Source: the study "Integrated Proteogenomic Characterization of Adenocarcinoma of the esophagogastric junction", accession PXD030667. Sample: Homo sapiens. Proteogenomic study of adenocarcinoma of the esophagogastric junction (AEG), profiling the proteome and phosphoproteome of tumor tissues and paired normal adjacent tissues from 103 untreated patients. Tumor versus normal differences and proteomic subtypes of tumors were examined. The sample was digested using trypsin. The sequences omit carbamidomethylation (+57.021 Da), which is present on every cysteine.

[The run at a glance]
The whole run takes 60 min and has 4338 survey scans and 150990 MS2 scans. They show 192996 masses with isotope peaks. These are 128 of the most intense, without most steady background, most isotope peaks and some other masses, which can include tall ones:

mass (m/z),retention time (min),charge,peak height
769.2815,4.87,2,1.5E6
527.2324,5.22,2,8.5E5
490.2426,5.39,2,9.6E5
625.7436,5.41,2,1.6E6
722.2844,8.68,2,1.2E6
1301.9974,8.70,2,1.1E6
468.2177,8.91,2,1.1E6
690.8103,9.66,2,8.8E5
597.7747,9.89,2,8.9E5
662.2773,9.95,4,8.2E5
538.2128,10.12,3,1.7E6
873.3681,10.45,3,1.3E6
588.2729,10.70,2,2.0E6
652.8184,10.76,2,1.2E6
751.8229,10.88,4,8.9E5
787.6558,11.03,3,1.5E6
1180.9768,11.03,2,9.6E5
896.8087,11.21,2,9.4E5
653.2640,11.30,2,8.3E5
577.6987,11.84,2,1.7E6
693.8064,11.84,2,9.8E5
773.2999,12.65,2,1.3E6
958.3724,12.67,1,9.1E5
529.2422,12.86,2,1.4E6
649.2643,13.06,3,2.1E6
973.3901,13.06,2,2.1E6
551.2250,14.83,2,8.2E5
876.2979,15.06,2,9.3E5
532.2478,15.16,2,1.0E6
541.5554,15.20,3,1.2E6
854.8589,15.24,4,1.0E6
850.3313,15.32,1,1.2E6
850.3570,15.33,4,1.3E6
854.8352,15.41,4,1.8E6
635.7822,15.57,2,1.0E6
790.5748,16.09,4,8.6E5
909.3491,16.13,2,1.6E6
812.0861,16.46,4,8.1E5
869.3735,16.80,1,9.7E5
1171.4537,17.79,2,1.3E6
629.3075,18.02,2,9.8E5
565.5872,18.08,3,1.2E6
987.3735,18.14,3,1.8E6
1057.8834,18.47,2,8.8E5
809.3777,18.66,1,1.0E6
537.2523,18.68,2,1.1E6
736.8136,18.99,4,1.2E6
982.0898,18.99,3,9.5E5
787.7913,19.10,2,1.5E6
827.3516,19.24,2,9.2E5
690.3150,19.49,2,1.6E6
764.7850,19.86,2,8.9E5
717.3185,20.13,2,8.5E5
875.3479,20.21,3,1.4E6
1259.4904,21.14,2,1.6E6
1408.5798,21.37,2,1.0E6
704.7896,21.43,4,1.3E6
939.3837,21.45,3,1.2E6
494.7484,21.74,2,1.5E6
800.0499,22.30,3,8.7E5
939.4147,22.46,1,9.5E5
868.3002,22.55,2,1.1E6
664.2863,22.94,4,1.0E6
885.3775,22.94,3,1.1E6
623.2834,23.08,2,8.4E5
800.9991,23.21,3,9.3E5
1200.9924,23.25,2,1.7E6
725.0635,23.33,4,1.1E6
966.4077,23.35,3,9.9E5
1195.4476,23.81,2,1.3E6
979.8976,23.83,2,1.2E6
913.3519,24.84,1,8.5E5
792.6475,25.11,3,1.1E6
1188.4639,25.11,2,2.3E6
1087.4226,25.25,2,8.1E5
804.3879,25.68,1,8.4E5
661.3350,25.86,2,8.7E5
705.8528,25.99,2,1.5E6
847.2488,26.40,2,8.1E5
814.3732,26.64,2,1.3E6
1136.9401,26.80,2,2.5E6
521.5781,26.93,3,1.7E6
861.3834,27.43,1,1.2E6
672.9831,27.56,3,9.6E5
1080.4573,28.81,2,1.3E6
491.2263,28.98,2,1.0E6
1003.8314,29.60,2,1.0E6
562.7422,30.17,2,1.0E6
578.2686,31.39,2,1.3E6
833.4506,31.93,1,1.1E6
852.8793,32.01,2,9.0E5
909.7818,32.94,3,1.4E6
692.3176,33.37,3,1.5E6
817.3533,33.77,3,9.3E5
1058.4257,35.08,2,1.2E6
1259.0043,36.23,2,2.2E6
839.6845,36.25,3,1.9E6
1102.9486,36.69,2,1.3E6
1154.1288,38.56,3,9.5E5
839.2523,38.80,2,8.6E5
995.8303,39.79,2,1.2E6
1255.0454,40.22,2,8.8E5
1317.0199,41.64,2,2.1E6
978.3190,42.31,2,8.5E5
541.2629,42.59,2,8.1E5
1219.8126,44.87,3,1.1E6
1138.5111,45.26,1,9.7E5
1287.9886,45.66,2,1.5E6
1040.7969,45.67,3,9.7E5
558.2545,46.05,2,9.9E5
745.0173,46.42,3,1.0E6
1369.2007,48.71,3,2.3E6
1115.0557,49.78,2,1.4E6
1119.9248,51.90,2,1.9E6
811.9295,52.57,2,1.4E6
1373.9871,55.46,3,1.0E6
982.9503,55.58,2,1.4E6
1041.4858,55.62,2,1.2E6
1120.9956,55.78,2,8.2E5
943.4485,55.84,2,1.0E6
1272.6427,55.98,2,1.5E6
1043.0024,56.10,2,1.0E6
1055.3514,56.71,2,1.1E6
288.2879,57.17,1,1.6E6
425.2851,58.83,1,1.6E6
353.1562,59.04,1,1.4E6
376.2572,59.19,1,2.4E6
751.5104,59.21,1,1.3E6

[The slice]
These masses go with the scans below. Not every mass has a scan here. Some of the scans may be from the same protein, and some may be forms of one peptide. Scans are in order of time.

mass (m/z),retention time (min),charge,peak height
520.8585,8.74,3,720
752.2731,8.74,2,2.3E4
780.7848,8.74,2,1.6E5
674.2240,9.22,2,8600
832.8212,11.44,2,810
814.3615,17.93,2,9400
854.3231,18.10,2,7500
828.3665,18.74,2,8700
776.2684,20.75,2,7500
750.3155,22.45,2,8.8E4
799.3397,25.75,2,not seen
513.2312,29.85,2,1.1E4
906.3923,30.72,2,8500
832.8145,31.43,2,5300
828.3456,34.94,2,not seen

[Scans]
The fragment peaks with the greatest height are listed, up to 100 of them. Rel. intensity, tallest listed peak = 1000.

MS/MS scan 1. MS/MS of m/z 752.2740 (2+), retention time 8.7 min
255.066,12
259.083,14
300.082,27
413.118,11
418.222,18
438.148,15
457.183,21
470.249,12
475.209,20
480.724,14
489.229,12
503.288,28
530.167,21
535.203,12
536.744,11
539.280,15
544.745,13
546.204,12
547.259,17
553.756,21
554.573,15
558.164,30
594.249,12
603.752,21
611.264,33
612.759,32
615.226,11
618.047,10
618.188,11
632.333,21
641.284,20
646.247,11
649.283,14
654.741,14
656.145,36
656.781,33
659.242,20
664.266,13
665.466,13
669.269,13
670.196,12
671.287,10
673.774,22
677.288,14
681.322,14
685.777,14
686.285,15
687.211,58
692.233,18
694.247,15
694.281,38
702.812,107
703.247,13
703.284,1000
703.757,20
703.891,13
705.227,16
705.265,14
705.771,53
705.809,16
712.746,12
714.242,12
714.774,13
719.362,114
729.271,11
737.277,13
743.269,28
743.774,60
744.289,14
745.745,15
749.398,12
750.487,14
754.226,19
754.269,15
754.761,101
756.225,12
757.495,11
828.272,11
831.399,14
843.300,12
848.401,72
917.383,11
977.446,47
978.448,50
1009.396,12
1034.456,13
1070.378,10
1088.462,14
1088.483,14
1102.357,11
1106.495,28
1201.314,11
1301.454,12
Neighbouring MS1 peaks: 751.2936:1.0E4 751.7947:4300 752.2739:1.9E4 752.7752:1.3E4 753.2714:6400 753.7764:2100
First choice: S[Phospho]DDEEESEEAKR (near certain)
Protein: Elongation factor 1-beta (EEF1B2, P24534)
Ions assigned:
- b3-H3PO4, 300.08
- y8-NH3^2, 480.72
- y8^2, 489.23
- y4, 503.29
- y9-H2O^2, 544.75
- y9^2, 553.76
- b5-H3PO4, 558.16
- y10^2, 611.26
- y5, 632.33
- b5, 656.15
- b6-H3PO4, 687.21
- p-H3PO4^2, 703.28
- y6, 719.36
- p-H2O^2, 743.27
- p-NH3^2, 743.77
- y7-NH3, 831.40
- y7, 848.40
- y8, 977.45
- y8+i, 978.45
- y9-H2O, 1088.48
- y9, 1106.50

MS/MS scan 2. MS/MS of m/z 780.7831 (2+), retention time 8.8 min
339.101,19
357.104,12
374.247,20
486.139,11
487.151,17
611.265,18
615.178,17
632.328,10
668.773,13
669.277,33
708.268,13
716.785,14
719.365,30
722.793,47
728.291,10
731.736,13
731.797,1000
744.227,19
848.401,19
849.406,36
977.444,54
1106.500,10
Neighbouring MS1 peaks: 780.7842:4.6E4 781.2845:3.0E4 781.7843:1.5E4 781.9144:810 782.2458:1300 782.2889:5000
Against scan 1, the neutral mass is about 57.02 Da heavier. The two peak together, so the shorter may have broken off the longer in the ion source. Shared peaks include scan 1's y5, y6, y7, y8, y9 and y10^2.
First choice: GS[Phospho]DDEEESEEAKR (near certain)
Protein: Elongation factor 1-beta (EEF1B2, P24534)
Ions assigned:
- b4-H3PO4, 357.10
- y3, 374.25
- b5-H3PO4, 486.14
- y10^2, 611.27
- b6-H3PO4, 615.18
- y5, 632.33
- y11^2, 668.77
- y6, 719.37
- p-H3PO4^2, 731.80
- b7-H3PO4, 744.23
- y7, 848.40
- y8, 977.44
- y9, 1106.50

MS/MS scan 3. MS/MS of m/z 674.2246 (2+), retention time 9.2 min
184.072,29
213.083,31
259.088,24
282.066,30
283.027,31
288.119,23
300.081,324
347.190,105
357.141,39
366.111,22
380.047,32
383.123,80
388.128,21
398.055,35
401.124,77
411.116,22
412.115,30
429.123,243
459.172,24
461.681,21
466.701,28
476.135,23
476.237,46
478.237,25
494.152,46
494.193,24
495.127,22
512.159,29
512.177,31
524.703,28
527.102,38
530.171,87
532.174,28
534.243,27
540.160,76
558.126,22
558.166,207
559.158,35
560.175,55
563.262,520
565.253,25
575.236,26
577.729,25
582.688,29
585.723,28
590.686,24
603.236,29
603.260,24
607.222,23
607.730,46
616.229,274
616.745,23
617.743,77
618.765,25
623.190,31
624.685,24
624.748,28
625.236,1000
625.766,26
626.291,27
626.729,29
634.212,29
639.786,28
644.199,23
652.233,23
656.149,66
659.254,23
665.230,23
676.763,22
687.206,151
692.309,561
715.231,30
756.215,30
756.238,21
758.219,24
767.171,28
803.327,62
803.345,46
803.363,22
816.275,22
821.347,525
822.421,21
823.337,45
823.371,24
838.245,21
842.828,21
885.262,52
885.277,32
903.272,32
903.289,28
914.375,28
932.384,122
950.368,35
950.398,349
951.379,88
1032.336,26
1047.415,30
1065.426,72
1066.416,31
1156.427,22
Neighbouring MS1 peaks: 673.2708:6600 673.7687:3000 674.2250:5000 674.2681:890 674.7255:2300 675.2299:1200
Against scan 1, the neutral mass is about 156.10 Da lighter. The peaks in common include that scan's b5. Shifted by that mass: scan 1's y4 to 347.19 (y3 here), y5 to 476.24 (y4 here), y6 to 563.26 (y5 here), y7 to 692.31 (y6 here), y8 to 821.35 (y7 here).
First choice: S[Phospho]DDEEESEEAK (near certain)
Protein: Elongation factor 1-beta (EEF1B2, P24534)
Ions assigned:
- b2, 283.03
- b3-H3PO4, 300.08
- y3, 347.19
- b3-H2O, 380.05
- b3, 398.06
- b4-H3PO4, 429.12
- y8-H2O^2, 466.70
- y4, 476.24
- y9-NH3^2, 524.70
- b4, 527.10
- b5-H3PO4, 558.17
- y5, 563.26
- p-H3PO4^2, 625.24
- b5, 656.15
- p-H2O^2, 665.23
- b6-H3PO4, 687.21
- y6, 692.31
- b6-H2O, 767.17
- y7-H2O, 803.35
- y7, 821.35
- b8-H3PO4, 903.29
- y8-H2O, 932.38
- y8, 950.40
- b9-H3PO4, 1032.34
- y9-H2O, 1047.42
- y9, 1065.43

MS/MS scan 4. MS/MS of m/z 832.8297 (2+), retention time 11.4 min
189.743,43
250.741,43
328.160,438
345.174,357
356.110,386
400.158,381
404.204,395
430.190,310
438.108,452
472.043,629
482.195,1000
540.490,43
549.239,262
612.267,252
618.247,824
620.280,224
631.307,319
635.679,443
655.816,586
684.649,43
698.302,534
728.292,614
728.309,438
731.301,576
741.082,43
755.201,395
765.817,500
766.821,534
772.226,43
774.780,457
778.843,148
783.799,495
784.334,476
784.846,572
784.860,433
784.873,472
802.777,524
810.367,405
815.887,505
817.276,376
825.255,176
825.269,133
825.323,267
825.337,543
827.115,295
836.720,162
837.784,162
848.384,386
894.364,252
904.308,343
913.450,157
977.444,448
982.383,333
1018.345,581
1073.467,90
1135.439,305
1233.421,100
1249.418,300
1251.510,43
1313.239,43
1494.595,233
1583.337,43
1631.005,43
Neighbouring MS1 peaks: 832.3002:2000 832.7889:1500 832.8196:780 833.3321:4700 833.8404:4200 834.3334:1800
First choice: SSGISSQNSSTS[Phospho]DGDR (likely); alternatively SSGISSQNSS[Phospho]TSDGDR (long shot); alternatively SSGISSQNSST[Phospho]SDGDR (long shot)
Same sequence; the site is what is uncertain.
Protein: CDKN2A-interacting protein (CDKN2AIP, Q9NXV6)
Ions assigned (best match):
- b4, 345.17
- y7, 817.28
- b9, 848.38
- y8, 904.31
- y9, 1018.35
- y11-H3PO4, 1135.44
- y11, 1233.42

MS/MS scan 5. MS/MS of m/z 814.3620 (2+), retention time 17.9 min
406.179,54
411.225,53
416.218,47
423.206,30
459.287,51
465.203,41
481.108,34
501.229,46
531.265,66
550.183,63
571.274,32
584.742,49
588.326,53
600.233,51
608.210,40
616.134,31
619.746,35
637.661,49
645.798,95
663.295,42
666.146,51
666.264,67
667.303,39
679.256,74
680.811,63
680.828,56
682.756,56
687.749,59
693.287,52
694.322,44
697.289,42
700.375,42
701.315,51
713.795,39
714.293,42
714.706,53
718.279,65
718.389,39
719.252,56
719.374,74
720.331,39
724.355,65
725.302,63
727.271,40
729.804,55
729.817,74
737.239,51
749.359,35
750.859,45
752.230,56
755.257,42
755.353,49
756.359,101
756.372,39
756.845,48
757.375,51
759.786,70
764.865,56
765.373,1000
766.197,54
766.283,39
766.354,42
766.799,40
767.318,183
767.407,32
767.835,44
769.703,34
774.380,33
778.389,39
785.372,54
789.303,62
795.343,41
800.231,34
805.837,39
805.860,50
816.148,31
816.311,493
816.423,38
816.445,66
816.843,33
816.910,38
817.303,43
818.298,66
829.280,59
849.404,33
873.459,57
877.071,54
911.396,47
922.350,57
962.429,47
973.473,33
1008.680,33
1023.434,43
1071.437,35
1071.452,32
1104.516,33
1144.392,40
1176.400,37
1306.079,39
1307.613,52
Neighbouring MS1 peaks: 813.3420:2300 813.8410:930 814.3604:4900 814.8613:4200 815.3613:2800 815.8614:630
First choice: GIS[Phospho]SSNEGVEEPSKK (toss-up); alternatively GISS[Phospho]SNEGVEEPSKK (long shot); alternatively GISSS[Phospho]NEGVEEPSKK (long shot)
Same sequence; the site is what is uncertain.
Protein: CDKN2A-interacting protein (CDKN2AIP, Q9NXV6)
Ions assigned (best match):
- y4, 459.29
- y5, 588.33
- b6-H2O, 608.21
- y12^2, 645.80
- b8-H3PO4, 714.29
- b7-H2O, 737.24
- b7, 755.26
- p-H3PO4^2, 765.37
- p-NH3^2, 805.86
- y7, 816.45
- y8, 873.46
- b11-H3PO4, 1071.45

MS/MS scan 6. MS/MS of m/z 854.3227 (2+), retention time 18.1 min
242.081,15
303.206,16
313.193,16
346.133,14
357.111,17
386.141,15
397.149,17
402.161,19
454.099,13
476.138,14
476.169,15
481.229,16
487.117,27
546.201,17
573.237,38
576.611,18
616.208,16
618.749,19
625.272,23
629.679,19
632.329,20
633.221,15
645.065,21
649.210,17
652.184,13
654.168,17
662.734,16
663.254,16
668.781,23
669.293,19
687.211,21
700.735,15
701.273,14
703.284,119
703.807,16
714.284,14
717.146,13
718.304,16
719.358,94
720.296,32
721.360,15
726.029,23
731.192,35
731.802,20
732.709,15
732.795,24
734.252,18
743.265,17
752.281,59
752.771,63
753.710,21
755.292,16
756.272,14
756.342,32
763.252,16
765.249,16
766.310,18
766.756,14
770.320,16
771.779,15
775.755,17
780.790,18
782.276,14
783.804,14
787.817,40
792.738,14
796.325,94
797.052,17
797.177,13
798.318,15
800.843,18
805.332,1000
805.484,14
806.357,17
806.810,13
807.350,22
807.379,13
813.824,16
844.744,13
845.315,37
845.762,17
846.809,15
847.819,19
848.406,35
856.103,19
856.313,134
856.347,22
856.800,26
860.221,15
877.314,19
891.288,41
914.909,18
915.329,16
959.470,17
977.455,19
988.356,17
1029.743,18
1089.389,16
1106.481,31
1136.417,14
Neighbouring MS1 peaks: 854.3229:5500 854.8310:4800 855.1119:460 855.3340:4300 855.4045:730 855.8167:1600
Relative to scan 2, this peptide measures about 147.08 Da heavier. Shared peaks include scan 2's y5, y6, y7, y8, y9 and y11^2.
First choice: FGS[Phospho]DDEEESEEAKR (near certain)
Protein: Elongation factor 1-beta (EEF1B2, P24534)
Ions assigned:
- y2, 303.21
- b4, 487.12
- y5, 632.33
- b6-H3PO4, 633.22
- y11^2, 668.78
- y12-H3PO4^2, 703.28
- y6, 719.36
- b6, 731.19
- y13-H3PO4^2, 731.80
- y12-H2O^2, 743.27
- y12^2, 752.28
- y13-H2O^2, 771.78
- y13^2, 780.79
- p-H3PO4^2, 805.33
- p-H2O^2, 845.32
- y7, 848.41
- b7, 860.22
- b8-H3PO4, 891.29
- y8, 977.46
- y9, 1106.48

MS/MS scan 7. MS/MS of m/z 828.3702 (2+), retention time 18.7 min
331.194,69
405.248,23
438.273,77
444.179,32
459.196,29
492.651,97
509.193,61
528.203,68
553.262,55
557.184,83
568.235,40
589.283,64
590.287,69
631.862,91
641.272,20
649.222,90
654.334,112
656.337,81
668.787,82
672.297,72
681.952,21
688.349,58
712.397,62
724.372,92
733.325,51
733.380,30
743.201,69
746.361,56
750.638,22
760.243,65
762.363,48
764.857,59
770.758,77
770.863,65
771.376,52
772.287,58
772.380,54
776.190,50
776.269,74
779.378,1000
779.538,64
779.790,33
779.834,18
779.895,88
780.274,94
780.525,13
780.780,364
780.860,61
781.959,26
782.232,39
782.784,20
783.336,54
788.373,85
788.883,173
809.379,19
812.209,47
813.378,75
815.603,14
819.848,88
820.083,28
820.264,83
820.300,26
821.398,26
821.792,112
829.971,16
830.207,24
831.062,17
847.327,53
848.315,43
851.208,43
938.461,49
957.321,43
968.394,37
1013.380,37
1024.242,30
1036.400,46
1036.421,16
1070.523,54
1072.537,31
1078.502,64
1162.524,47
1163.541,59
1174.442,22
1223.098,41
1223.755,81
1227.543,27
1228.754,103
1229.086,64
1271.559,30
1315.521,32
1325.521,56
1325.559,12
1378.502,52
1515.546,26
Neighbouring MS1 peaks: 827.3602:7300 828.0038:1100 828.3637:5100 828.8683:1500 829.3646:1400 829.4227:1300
First choice: RGIS[Phospho]SSNEGVEEPSK (likely); alternatively RGISS[Phospho]SNEGVEEPSK (long shot); alternatively RGISSS[Phospho]NEGVEEPSK (long shot)
Same sequence; the site is what is uncertain.
Protein: CDKN2A-interacting protein (CDKN2AIP, Q9NXV6)
Ions assigned (best match):
- y3, 331.19
- y5, 589.28
- y6, 688.35
- p-H3PO4^2, 779.38
- b8-H3PO4, 813.38
- p-NH3^2, 819.85
- b9, 968.39
- y11, 1162.52
- b12-H3PO4, 1227.54
- b12, 1325.52

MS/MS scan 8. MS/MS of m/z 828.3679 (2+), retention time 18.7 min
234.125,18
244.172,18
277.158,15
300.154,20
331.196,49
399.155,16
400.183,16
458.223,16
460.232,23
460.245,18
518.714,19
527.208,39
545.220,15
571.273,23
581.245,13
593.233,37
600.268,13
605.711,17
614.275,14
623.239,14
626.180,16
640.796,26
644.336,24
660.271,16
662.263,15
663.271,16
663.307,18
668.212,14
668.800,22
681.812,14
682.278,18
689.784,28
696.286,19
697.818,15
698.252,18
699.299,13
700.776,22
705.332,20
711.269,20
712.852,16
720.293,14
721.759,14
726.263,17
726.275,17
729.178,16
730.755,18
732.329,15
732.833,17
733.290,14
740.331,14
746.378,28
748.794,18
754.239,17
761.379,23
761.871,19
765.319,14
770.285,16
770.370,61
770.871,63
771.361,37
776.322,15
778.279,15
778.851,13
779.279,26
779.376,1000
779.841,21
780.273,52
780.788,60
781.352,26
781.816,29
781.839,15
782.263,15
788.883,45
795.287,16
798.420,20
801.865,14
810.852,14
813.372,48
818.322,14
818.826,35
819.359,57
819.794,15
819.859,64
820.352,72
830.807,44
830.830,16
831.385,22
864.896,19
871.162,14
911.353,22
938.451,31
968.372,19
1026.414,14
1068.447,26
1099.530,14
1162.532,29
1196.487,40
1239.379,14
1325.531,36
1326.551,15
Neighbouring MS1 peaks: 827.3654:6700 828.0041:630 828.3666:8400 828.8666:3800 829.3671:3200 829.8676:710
First choice: RGIS[Phospho]SSNEGVEEPSK (toss-up); alternatively RGISS[Phospho]SNEGVEEPSK (long shot); alternatively RGISSS[Phospho]NEGVEEPSK (long shot)
Same sequence; the site is what is uncertain.
Protein: CDKN2A-interacting protein (CDKN2AIP, Q9NXV6)
Ions assigned (best match):
- y3, 331.20
- int. NEGV, 400.18
- y4, 460.25
- y5-H2O, 571.27
- b5, 581.25
- b12-H3PO4^2, 614.28
- b12^2, 663.27
- p-H3PO4^2, 779.38
- b8-H3PO4, 813.37
- p-H2O^2, 819.36
- p-NH3^2, 819.86
- b8, 911.35
- b9, 968.37
- y11, 1162.53
- b11, 1196.49
- b12, 1325.53

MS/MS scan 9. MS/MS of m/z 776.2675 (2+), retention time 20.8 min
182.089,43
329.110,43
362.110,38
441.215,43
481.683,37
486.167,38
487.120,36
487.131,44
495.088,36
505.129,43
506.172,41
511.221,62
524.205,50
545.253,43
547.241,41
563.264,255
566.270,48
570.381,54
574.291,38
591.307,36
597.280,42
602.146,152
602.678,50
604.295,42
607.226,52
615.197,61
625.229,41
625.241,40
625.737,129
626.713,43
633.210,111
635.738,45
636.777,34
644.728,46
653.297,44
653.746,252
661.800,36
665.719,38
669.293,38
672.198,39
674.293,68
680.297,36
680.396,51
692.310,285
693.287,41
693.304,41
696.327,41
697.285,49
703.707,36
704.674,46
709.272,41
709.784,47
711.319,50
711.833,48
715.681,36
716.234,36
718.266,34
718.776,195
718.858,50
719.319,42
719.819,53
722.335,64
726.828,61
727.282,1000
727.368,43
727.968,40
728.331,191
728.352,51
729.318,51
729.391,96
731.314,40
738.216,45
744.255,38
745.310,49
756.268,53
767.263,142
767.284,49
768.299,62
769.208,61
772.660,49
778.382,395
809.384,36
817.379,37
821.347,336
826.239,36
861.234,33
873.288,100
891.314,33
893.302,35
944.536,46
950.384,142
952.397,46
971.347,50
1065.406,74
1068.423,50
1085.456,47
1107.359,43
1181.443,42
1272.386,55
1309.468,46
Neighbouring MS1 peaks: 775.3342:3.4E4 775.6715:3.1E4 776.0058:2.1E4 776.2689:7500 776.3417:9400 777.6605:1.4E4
Against scan 6, this peptide measures about 156.11 Da lighter. Recurring here: that scan's b4. Shifted by that mass: that scan's y7 to 692.31 (y6 here), y8 to 821.35 (y7 here), y9 to 950.38 (y8 here).
First choice: FGS[Phospho]DDEEESEEAK (near certain)
Protein: Elongation factor 1-beta (EEF1B2, P24534)
Ions assigned:
- b4, 487.12
- y9-H2O^2, 524.21
- y5-H2O, 545.25
- y5, 563.26
- b5, 602.15
- y11-H3PO4^2, 625.24
- b6-H3PO4, 633.21
- y12-H3PO4^2, 653.75
- y11-NH3^2, 665.72
- y6-H2O, 674.29
- y6, 692.31
- p-H3PO4^2, 727.28
- p-H2O^2, 767.26
- y7, 821.35
- y8, 950.38
- y9, 1065.41
- b10-H3PO4, 1107.36

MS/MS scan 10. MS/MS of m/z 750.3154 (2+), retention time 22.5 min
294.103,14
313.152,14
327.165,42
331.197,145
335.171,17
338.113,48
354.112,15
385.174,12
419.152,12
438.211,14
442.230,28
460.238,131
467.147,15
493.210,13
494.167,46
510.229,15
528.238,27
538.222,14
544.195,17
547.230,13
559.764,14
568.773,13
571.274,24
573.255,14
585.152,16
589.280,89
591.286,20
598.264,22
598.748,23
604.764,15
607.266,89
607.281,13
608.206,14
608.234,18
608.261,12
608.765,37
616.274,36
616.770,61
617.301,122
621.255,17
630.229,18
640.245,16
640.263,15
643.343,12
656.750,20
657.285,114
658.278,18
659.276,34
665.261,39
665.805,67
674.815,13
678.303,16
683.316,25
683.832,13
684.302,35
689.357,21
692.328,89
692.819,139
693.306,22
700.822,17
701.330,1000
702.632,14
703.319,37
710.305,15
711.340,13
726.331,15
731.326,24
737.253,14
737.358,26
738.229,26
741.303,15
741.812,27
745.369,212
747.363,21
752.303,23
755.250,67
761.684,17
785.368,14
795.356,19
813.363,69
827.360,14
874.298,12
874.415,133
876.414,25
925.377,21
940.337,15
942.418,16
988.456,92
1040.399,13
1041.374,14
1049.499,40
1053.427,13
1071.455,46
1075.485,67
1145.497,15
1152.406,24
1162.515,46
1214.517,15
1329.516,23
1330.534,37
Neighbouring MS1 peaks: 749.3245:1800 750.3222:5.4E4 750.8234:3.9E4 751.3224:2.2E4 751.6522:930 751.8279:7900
First choice: GIS[Phospho]SSNEGVEEPSK (near certain)
Protein: CDKN2A-interacting protein (CDKN2AIP, Q9NXV6)
Ions assigned:
- b4-H3PO4, 327.17
- y3, 331.20
- b3, 338.11
- y4-H2O, 442.23
- y4, 460.24
- b5-H2O, 494.17
- b6-H3PO4, 528.24
- y5-H2O, 571.27
- y11-NH3^2, 573.26
- y5, 589.28
- b6-H2O, 608.21
- y12-H3PO4^2, 616.27
- y12-NH3^2, 656.75
- b7-H3PO4, 657.29
- y12^2, 665.26
- p-H3PO4^2, 701.33
- b7-H2O, 737.25
- b7-NH3, 738.23
- p-H2O^2, 741.30
- y7, 745.37
- b7, 755.25
- b9-H3PO4, 813.36
- y8, 874.42
- b10-H3PO4, 942.42
- y9, 988.46
- b10, 1040.40
- b11-H3PO4, 1071.46
- y10, 1075.49
- y11-NH3, 1145.50
- b11-NH3, 1152.41
- y11, 1162.52
- y12, 1329.52

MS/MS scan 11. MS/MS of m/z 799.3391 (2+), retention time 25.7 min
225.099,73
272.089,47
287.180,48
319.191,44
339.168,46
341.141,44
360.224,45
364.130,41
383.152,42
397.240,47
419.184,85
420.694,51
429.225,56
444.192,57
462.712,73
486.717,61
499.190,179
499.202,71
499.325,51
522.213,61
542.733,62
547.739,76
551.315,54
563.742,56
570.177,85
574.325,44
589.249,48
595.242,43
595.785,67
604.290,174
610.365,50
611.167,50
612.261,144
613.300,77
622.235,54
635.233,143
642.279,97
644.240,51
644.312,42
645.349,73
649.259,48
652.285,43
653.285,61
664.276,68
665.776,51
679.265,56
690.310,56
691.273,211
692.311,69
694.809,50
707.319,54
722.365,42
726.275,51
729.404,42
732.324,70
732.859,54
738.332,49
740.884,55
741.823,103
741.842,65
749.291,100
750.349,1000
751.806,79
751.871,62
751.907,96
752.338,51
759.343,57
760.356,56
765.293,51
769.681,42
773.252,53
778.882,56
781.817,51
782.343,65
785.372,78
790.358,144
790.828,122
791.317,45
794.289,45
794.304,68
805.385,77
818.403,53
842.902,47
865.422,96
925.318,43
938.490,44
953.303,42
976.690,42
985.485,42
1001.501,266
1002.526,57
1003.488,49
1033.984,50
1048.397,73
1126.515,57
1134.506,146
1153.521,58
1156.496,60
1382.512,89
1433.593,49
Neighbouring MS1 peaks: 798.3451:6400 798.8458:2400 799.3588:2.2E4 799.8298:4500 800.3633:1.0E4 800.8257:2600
First choice: YES[Phospho]HPVCADLQAK (near certain)
Protein: MICOS complex subunit MIC19 (CHCHD3, Q9NX63)
Ions assigned:
- b4-H3PO4, 499.19
- y5, 574.33
- y11-H3PO4^2, 604.29
- y6, 645.35
- y11^2, 653.29
- b12^2, 726.28
- p-H3PO4^2, 750.35
- p-NH3^2, 790.83
- y7, 805.39
- a7, 925.32
- b7, 953.30
- y9, 1001.50

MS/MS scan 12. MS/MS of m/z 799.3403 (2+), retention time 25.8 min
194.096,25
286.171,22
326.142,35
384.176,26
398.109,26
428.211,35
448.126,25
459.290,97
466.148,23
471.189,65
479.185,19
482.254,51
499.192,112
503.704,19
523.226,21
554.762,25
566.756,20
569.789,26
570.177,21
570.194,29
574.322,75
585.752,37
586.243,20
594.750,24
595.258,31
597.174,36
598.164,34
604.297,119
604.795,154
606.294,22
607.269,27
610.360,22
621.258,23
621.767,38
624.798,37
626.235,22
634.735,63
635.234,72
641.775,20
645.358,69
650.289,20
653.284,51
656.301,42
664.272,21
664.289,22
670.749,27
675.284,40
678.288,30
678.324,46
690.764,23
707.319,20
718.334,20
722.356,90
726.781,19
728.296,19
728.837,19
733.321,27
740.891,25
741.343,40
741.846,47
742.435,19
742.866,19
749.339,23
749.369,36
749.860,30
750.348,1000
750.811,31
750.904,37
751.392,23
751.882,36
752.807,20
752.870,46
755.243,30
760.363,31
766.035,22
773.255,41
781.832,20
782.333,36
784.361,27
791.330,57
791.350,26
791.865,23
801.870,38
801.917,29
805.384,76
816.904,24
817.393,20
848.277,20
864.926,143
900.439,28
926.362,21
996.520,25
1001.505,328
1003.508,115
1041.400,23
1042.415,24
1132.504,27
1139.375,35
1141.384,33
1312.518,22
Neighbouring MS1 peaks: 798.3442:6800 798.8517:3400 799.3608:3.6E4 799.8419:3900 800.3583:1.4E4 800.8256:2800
The same precursor as scan 11 and at about the same time. Recurring here: that scan's y5, y6, y7, y9 and y11^2.
First choice: YES[Phospho]HPVCADLQAK (near certain)
Protein: MICOS complex subunit MIC19 (CHCHD3, Q9NX63)
Ions assigned:
- int. ADLQ, 428.21
- y4, 459.29
- b4-H3PO4, 499.19
- y10^2, 569.79
- b9^2, 570.19
- y5, 574.32
- b4, 597.17
- y11-H3PO4^2, 604.30
- y11-H3PO4^2+i, 604.80
- b11-H3PO4^2, 641.78
- y6, 645.36
- y11^2, 653.28
- int. PVCADL, 656.30
- b11^2, 690.76
- p-H3PO4^2, 750.35
- y7, 805.38
- y9, 1001.51
- b9-H3PO4, 1041.40
- b9, 1139.38

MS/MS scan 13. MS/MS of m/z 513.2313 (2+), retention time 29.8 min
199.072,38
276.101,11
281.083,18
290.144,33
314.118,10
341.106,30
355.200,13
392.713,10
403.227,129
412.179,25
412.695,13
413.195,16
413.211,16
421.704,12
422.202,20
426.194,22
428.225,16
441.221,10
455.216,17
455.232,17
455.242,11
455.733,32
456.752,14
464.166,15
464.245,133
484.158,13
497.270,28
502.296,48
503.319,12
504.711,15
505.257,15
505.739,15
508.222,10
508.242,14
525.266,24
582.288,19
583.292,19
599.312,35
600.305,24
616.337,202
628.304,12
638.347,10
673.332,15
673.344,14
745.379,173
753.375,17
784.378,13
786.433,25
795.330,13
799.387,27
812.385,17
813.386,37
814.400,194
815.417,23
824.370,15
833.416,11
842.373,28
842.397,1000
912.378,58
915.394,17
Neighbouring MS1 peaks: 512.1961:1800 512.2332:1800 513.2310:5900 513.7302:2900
First choice: LS[Phospho]ENVIDR (near certain)
Protein: MICOS complex subunit MIC19 (CHCHD3, Q9NX63)
Ions assigned:
- y2, 290.14
- y3, 403.23
- b4-H3PO4, 426.19
- p-H3PO4^2, 464.25
- y4, 502.30
- b5-H3PO4, 525.27
- y5-NH3, 599.31
- y5, 616.34
- b6-H3PO4, 638.35
- y6, 745.38
- b7-H3PO4, 753.38
- y7-H3PO4, 814.40
- y7, 912.38

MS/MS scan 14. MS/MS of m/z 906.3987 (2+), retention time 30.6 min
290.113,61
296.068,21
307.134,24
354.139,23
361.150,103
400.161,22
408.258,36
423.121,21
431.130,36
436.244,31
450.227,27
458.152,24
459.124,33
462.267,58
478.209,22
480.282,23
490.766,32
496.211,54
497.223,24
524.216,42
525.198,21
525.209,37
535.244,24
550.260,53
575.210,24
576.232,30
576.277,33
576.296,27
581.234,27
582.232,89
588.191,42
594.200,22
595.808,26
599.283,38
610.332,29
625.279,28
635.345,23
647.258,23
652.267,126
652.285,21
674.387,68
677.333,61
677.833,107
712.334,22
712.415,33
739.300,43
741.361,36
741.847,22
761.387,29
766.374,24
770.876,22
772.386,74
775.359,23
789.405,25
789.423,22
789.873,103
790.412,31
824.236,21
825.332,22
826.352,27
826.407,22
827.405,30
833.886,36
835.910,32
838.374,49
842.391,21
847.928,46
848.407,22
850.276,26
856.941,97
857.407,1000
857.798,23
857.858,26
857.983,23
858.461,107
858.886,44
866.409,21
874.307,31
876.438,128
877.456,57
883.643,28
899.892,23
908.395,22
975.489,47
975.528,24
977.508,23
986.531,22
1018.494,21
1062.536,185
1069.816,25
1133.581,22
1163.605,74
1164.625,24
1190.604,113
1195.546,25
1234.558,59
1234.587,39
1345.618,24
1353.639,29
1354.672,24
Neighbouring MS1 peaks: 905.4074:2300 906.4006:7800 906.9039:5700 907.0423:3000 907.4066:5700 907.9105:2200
First choice: YS[Phospho]GAYGASVSDEELKR (near certain)
Protein: MICOS complex subunit MIC19 (CHCHD3, Q9NX63)
Ions assigned:
- b3-H3PO4, 290.11
- b4-H3PO4, 361.15
- a4, 431.13
- b4, 459.12
- b5-H3PO4, 524.22
- b6-H3PO4, 581.23
- y11^2, 595.81
- b7-H3PO4, 652.27
- y5, 674.39
- y12^2, 677.33
- b8-H3PO4, 739.30
- y14^2, 741.36
- y6-NH3, 772.39
- y6, 789.41
- b9-H3PO4, 838.37
- p-H3PO4^2, 857.41
- y7, 876.44
- y8, 975.53
- y9, 1062.54
- y10, 1133.58
- y11, 1190.60
- y12, 1353.64

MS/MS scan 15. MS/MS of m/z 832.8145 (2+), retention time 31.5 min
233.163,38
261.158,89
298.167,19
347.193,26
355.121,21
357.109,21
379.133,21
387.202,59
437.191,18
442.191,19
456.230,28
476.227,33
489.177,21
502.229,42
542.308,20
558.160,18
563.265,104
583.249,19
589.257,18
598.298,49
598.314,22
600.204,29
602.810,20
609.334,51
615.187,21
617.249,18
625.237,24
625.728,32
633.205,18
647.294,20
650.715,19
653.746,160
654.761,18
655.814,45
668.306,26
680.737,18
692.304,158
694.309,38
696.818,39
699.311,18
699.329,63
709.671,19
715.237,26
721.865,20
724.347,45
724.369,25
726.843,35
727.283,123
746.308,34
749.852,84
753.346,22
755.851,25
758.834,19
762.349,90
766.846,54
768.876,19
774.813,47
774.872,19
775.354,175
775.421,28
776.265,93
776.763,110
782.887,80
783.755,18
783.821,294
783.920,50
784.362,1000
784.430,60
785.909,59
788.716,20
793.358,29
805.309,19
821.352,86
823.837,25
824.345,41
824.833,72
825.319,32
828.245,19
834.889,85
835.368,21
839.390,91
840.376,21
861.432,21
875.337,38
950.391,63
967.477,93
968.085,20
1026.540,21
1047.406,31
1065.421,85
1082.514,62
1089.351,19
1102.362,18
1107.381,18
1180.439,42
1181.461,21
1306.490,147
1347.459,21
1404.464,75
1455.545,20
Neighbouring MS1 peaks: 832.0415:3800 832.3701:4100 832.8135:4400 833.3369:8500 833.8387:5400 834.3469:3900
Compared with scan 9, the neutral mass is about 113.09 Da heavier. The peaks in common include that scan's y5, y6, y7, y8 and y9. Moved by the same mass: scan 9's b4 to 600.20 (b5 here), b5 to 715.24 (b6 here).
First choice: LFGS[Phospho]DDEEESEEAK (near certain)
Protein: Elongation factor 1-beta (EEF1B2, P24534)
Ions assigned:
- a2, 233.16
- b2, 261.16
- y3, 347.19
- b4-H3PO4, 387.20
- y4, 476.23
- b5-H3PO4, 502.23
- y5, 563.27
- b5, 600.20
- b6-H3PO4, 617.25
- y11-H3PO4^2, 625.24
- y12-H3PO4^2, 653.75
- y6, 692.30
- b6, 715.24
- y13-H3PO4^2, 727.28
- b7-H3PO4, 746.31
- y13^2, 776.27
- y13^2+i, 776.76
- p-H3PO4^2, 783.82
- y7, 821.35
- b8-H3PO4, 875.34
- y8, 950.39
- y9-H2O, 1047.41
- y9, 1065.42
- b9, 1102.36
- y10, 1180.44
- y12-H3PO4, 1306.49
- y11, 1347.46
- y12, 1404.46

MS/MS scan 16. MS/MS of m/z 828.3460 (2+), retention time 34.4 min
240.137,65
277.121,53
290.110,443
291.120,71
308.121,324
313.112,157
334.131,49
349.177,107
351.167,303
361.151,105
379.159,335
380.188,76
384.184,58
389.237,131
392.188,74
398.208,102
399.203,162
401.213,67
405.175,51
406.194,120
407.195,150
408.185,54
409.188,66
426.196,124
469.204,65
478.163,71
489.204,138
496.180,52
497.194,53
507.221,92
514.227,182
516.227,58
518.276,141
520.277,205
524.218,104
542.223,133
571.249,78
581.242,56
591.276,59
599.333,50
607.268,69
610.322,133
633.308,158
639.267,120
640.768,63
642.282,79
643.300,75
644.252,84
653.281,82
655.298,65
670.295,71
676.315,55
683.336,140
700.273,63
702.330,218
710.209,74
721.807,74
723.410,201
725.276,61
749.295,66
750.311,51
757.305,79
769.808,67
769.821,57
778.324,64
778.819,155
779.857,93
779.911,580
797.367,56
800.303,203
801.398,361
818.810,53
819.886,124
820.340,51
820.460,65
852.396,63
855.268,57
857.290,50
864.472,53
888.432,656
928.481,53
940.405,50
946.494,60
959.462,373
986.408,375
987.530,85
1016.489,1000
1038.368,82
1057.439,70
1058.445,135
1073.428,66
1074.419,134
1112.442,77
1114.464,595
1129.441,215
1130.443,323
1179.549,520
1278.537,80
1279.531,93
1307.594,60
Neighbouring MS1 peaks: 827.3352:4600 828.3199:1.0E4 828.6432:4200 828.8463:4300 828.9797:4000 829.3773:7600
First choice: YSGAYGASVS[Phospho]DEELK (near certain)
Protein: MICOS complex subunit MIC19 (CHCHD3, Q9NX63)
Ions assigned:
- b3-H2O, 290.11
- b3, 308.12
- a4, 351.17
- b4-H2O, 361.15
- b4, 379.16
- y3, 389.24
- a5, 514.23
- y4, 518.28
- b5-H2O, 524.22
- b5, 542.22
- b6-H2O, 581.24
- y5, 633.31
- y11^2, 639.27
- y6-H3PO4, 702.33
- b8, 757.31
- y6, 800.30
- y7-H3PO4, 801.40
- y8-H3PO4, 888.43
- y9-H3PO4, 959.46
- y8, 986.41
- y10-H3PO4, 1016.49
- y9, 1057.44
- y10, 1114.46
- y11-H3PO4, 1179.55
- y13-H3PO4, 1307.59

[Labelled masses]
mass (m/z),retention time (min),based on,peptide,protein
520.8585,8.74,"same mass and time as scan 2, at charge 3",GS[Phospho]DDEEESEEAKR,EEF1B2
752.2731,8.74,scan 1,S[Phospho]DDEEESEEAKR,EEF1B2
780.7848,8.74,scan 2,GS[Phospho]DDEEESEEAKR,EEF1B2
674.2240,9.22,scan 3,S[Phospho]DDEEESEEAK,EEF1B2
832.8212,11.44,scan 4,SSGISSQNSSTS[Phospho]DGDR (site uncertain),CDKN2AIP
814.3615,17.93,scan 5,GIS[Phospho]SSNEGVEEPSKK (site uncertain),CDKN2AIP
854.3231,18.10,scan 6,FGS[Phospho]DDEEESEEAKR,EEF1B2
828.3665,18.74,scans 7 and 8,RGIS[Phospho]SSNEGVEEPSK (site uncertain),CDKN2AIP
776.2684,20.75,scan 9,FGS[Phospho]DDEEESEEAK,EEF1B2
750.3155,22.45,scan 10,GIS[Phospho]SSNEGVEEPSK,CDKN2AIP
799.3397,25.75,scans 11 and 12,YES[Phospho]HPVCADLQAK,CHCHD3
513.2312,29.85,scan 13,LS[Phospho]ENVIDR,CHCHD3
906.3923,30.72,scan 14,YS[Phospho]GAYGASVSDEELKR,CHCHD3
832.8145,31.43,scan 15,LFGS[Phospho]DDEEESEEAK,EEF1B2
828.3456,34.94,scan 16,YSGAYGASVS[Phospho]DEELK,CHCHD3

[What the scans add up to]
- Scans 1, 2, 3, 6, 9 and 15: 6 peptides of Elongation factor 1-beta (EEF1B2, P24534). These scans cover residues 103-117 of its 225 residues.
- Scans 4, 5, 7, 8 and 10: 4 peptides of CDKN2A-interacting protein (CDKN2AIP, Q9NXV6). These scans cover residues 128-143 and 193-208 of its 580 residues.
- Scans 11, 12, 13, 14 and 16: 4 peptides of MICOS complex subunit MIC19 (CHCHD3, Q9NX63). These scans cover residues 28-35, 49-64 and 177-189 of its 227 residues.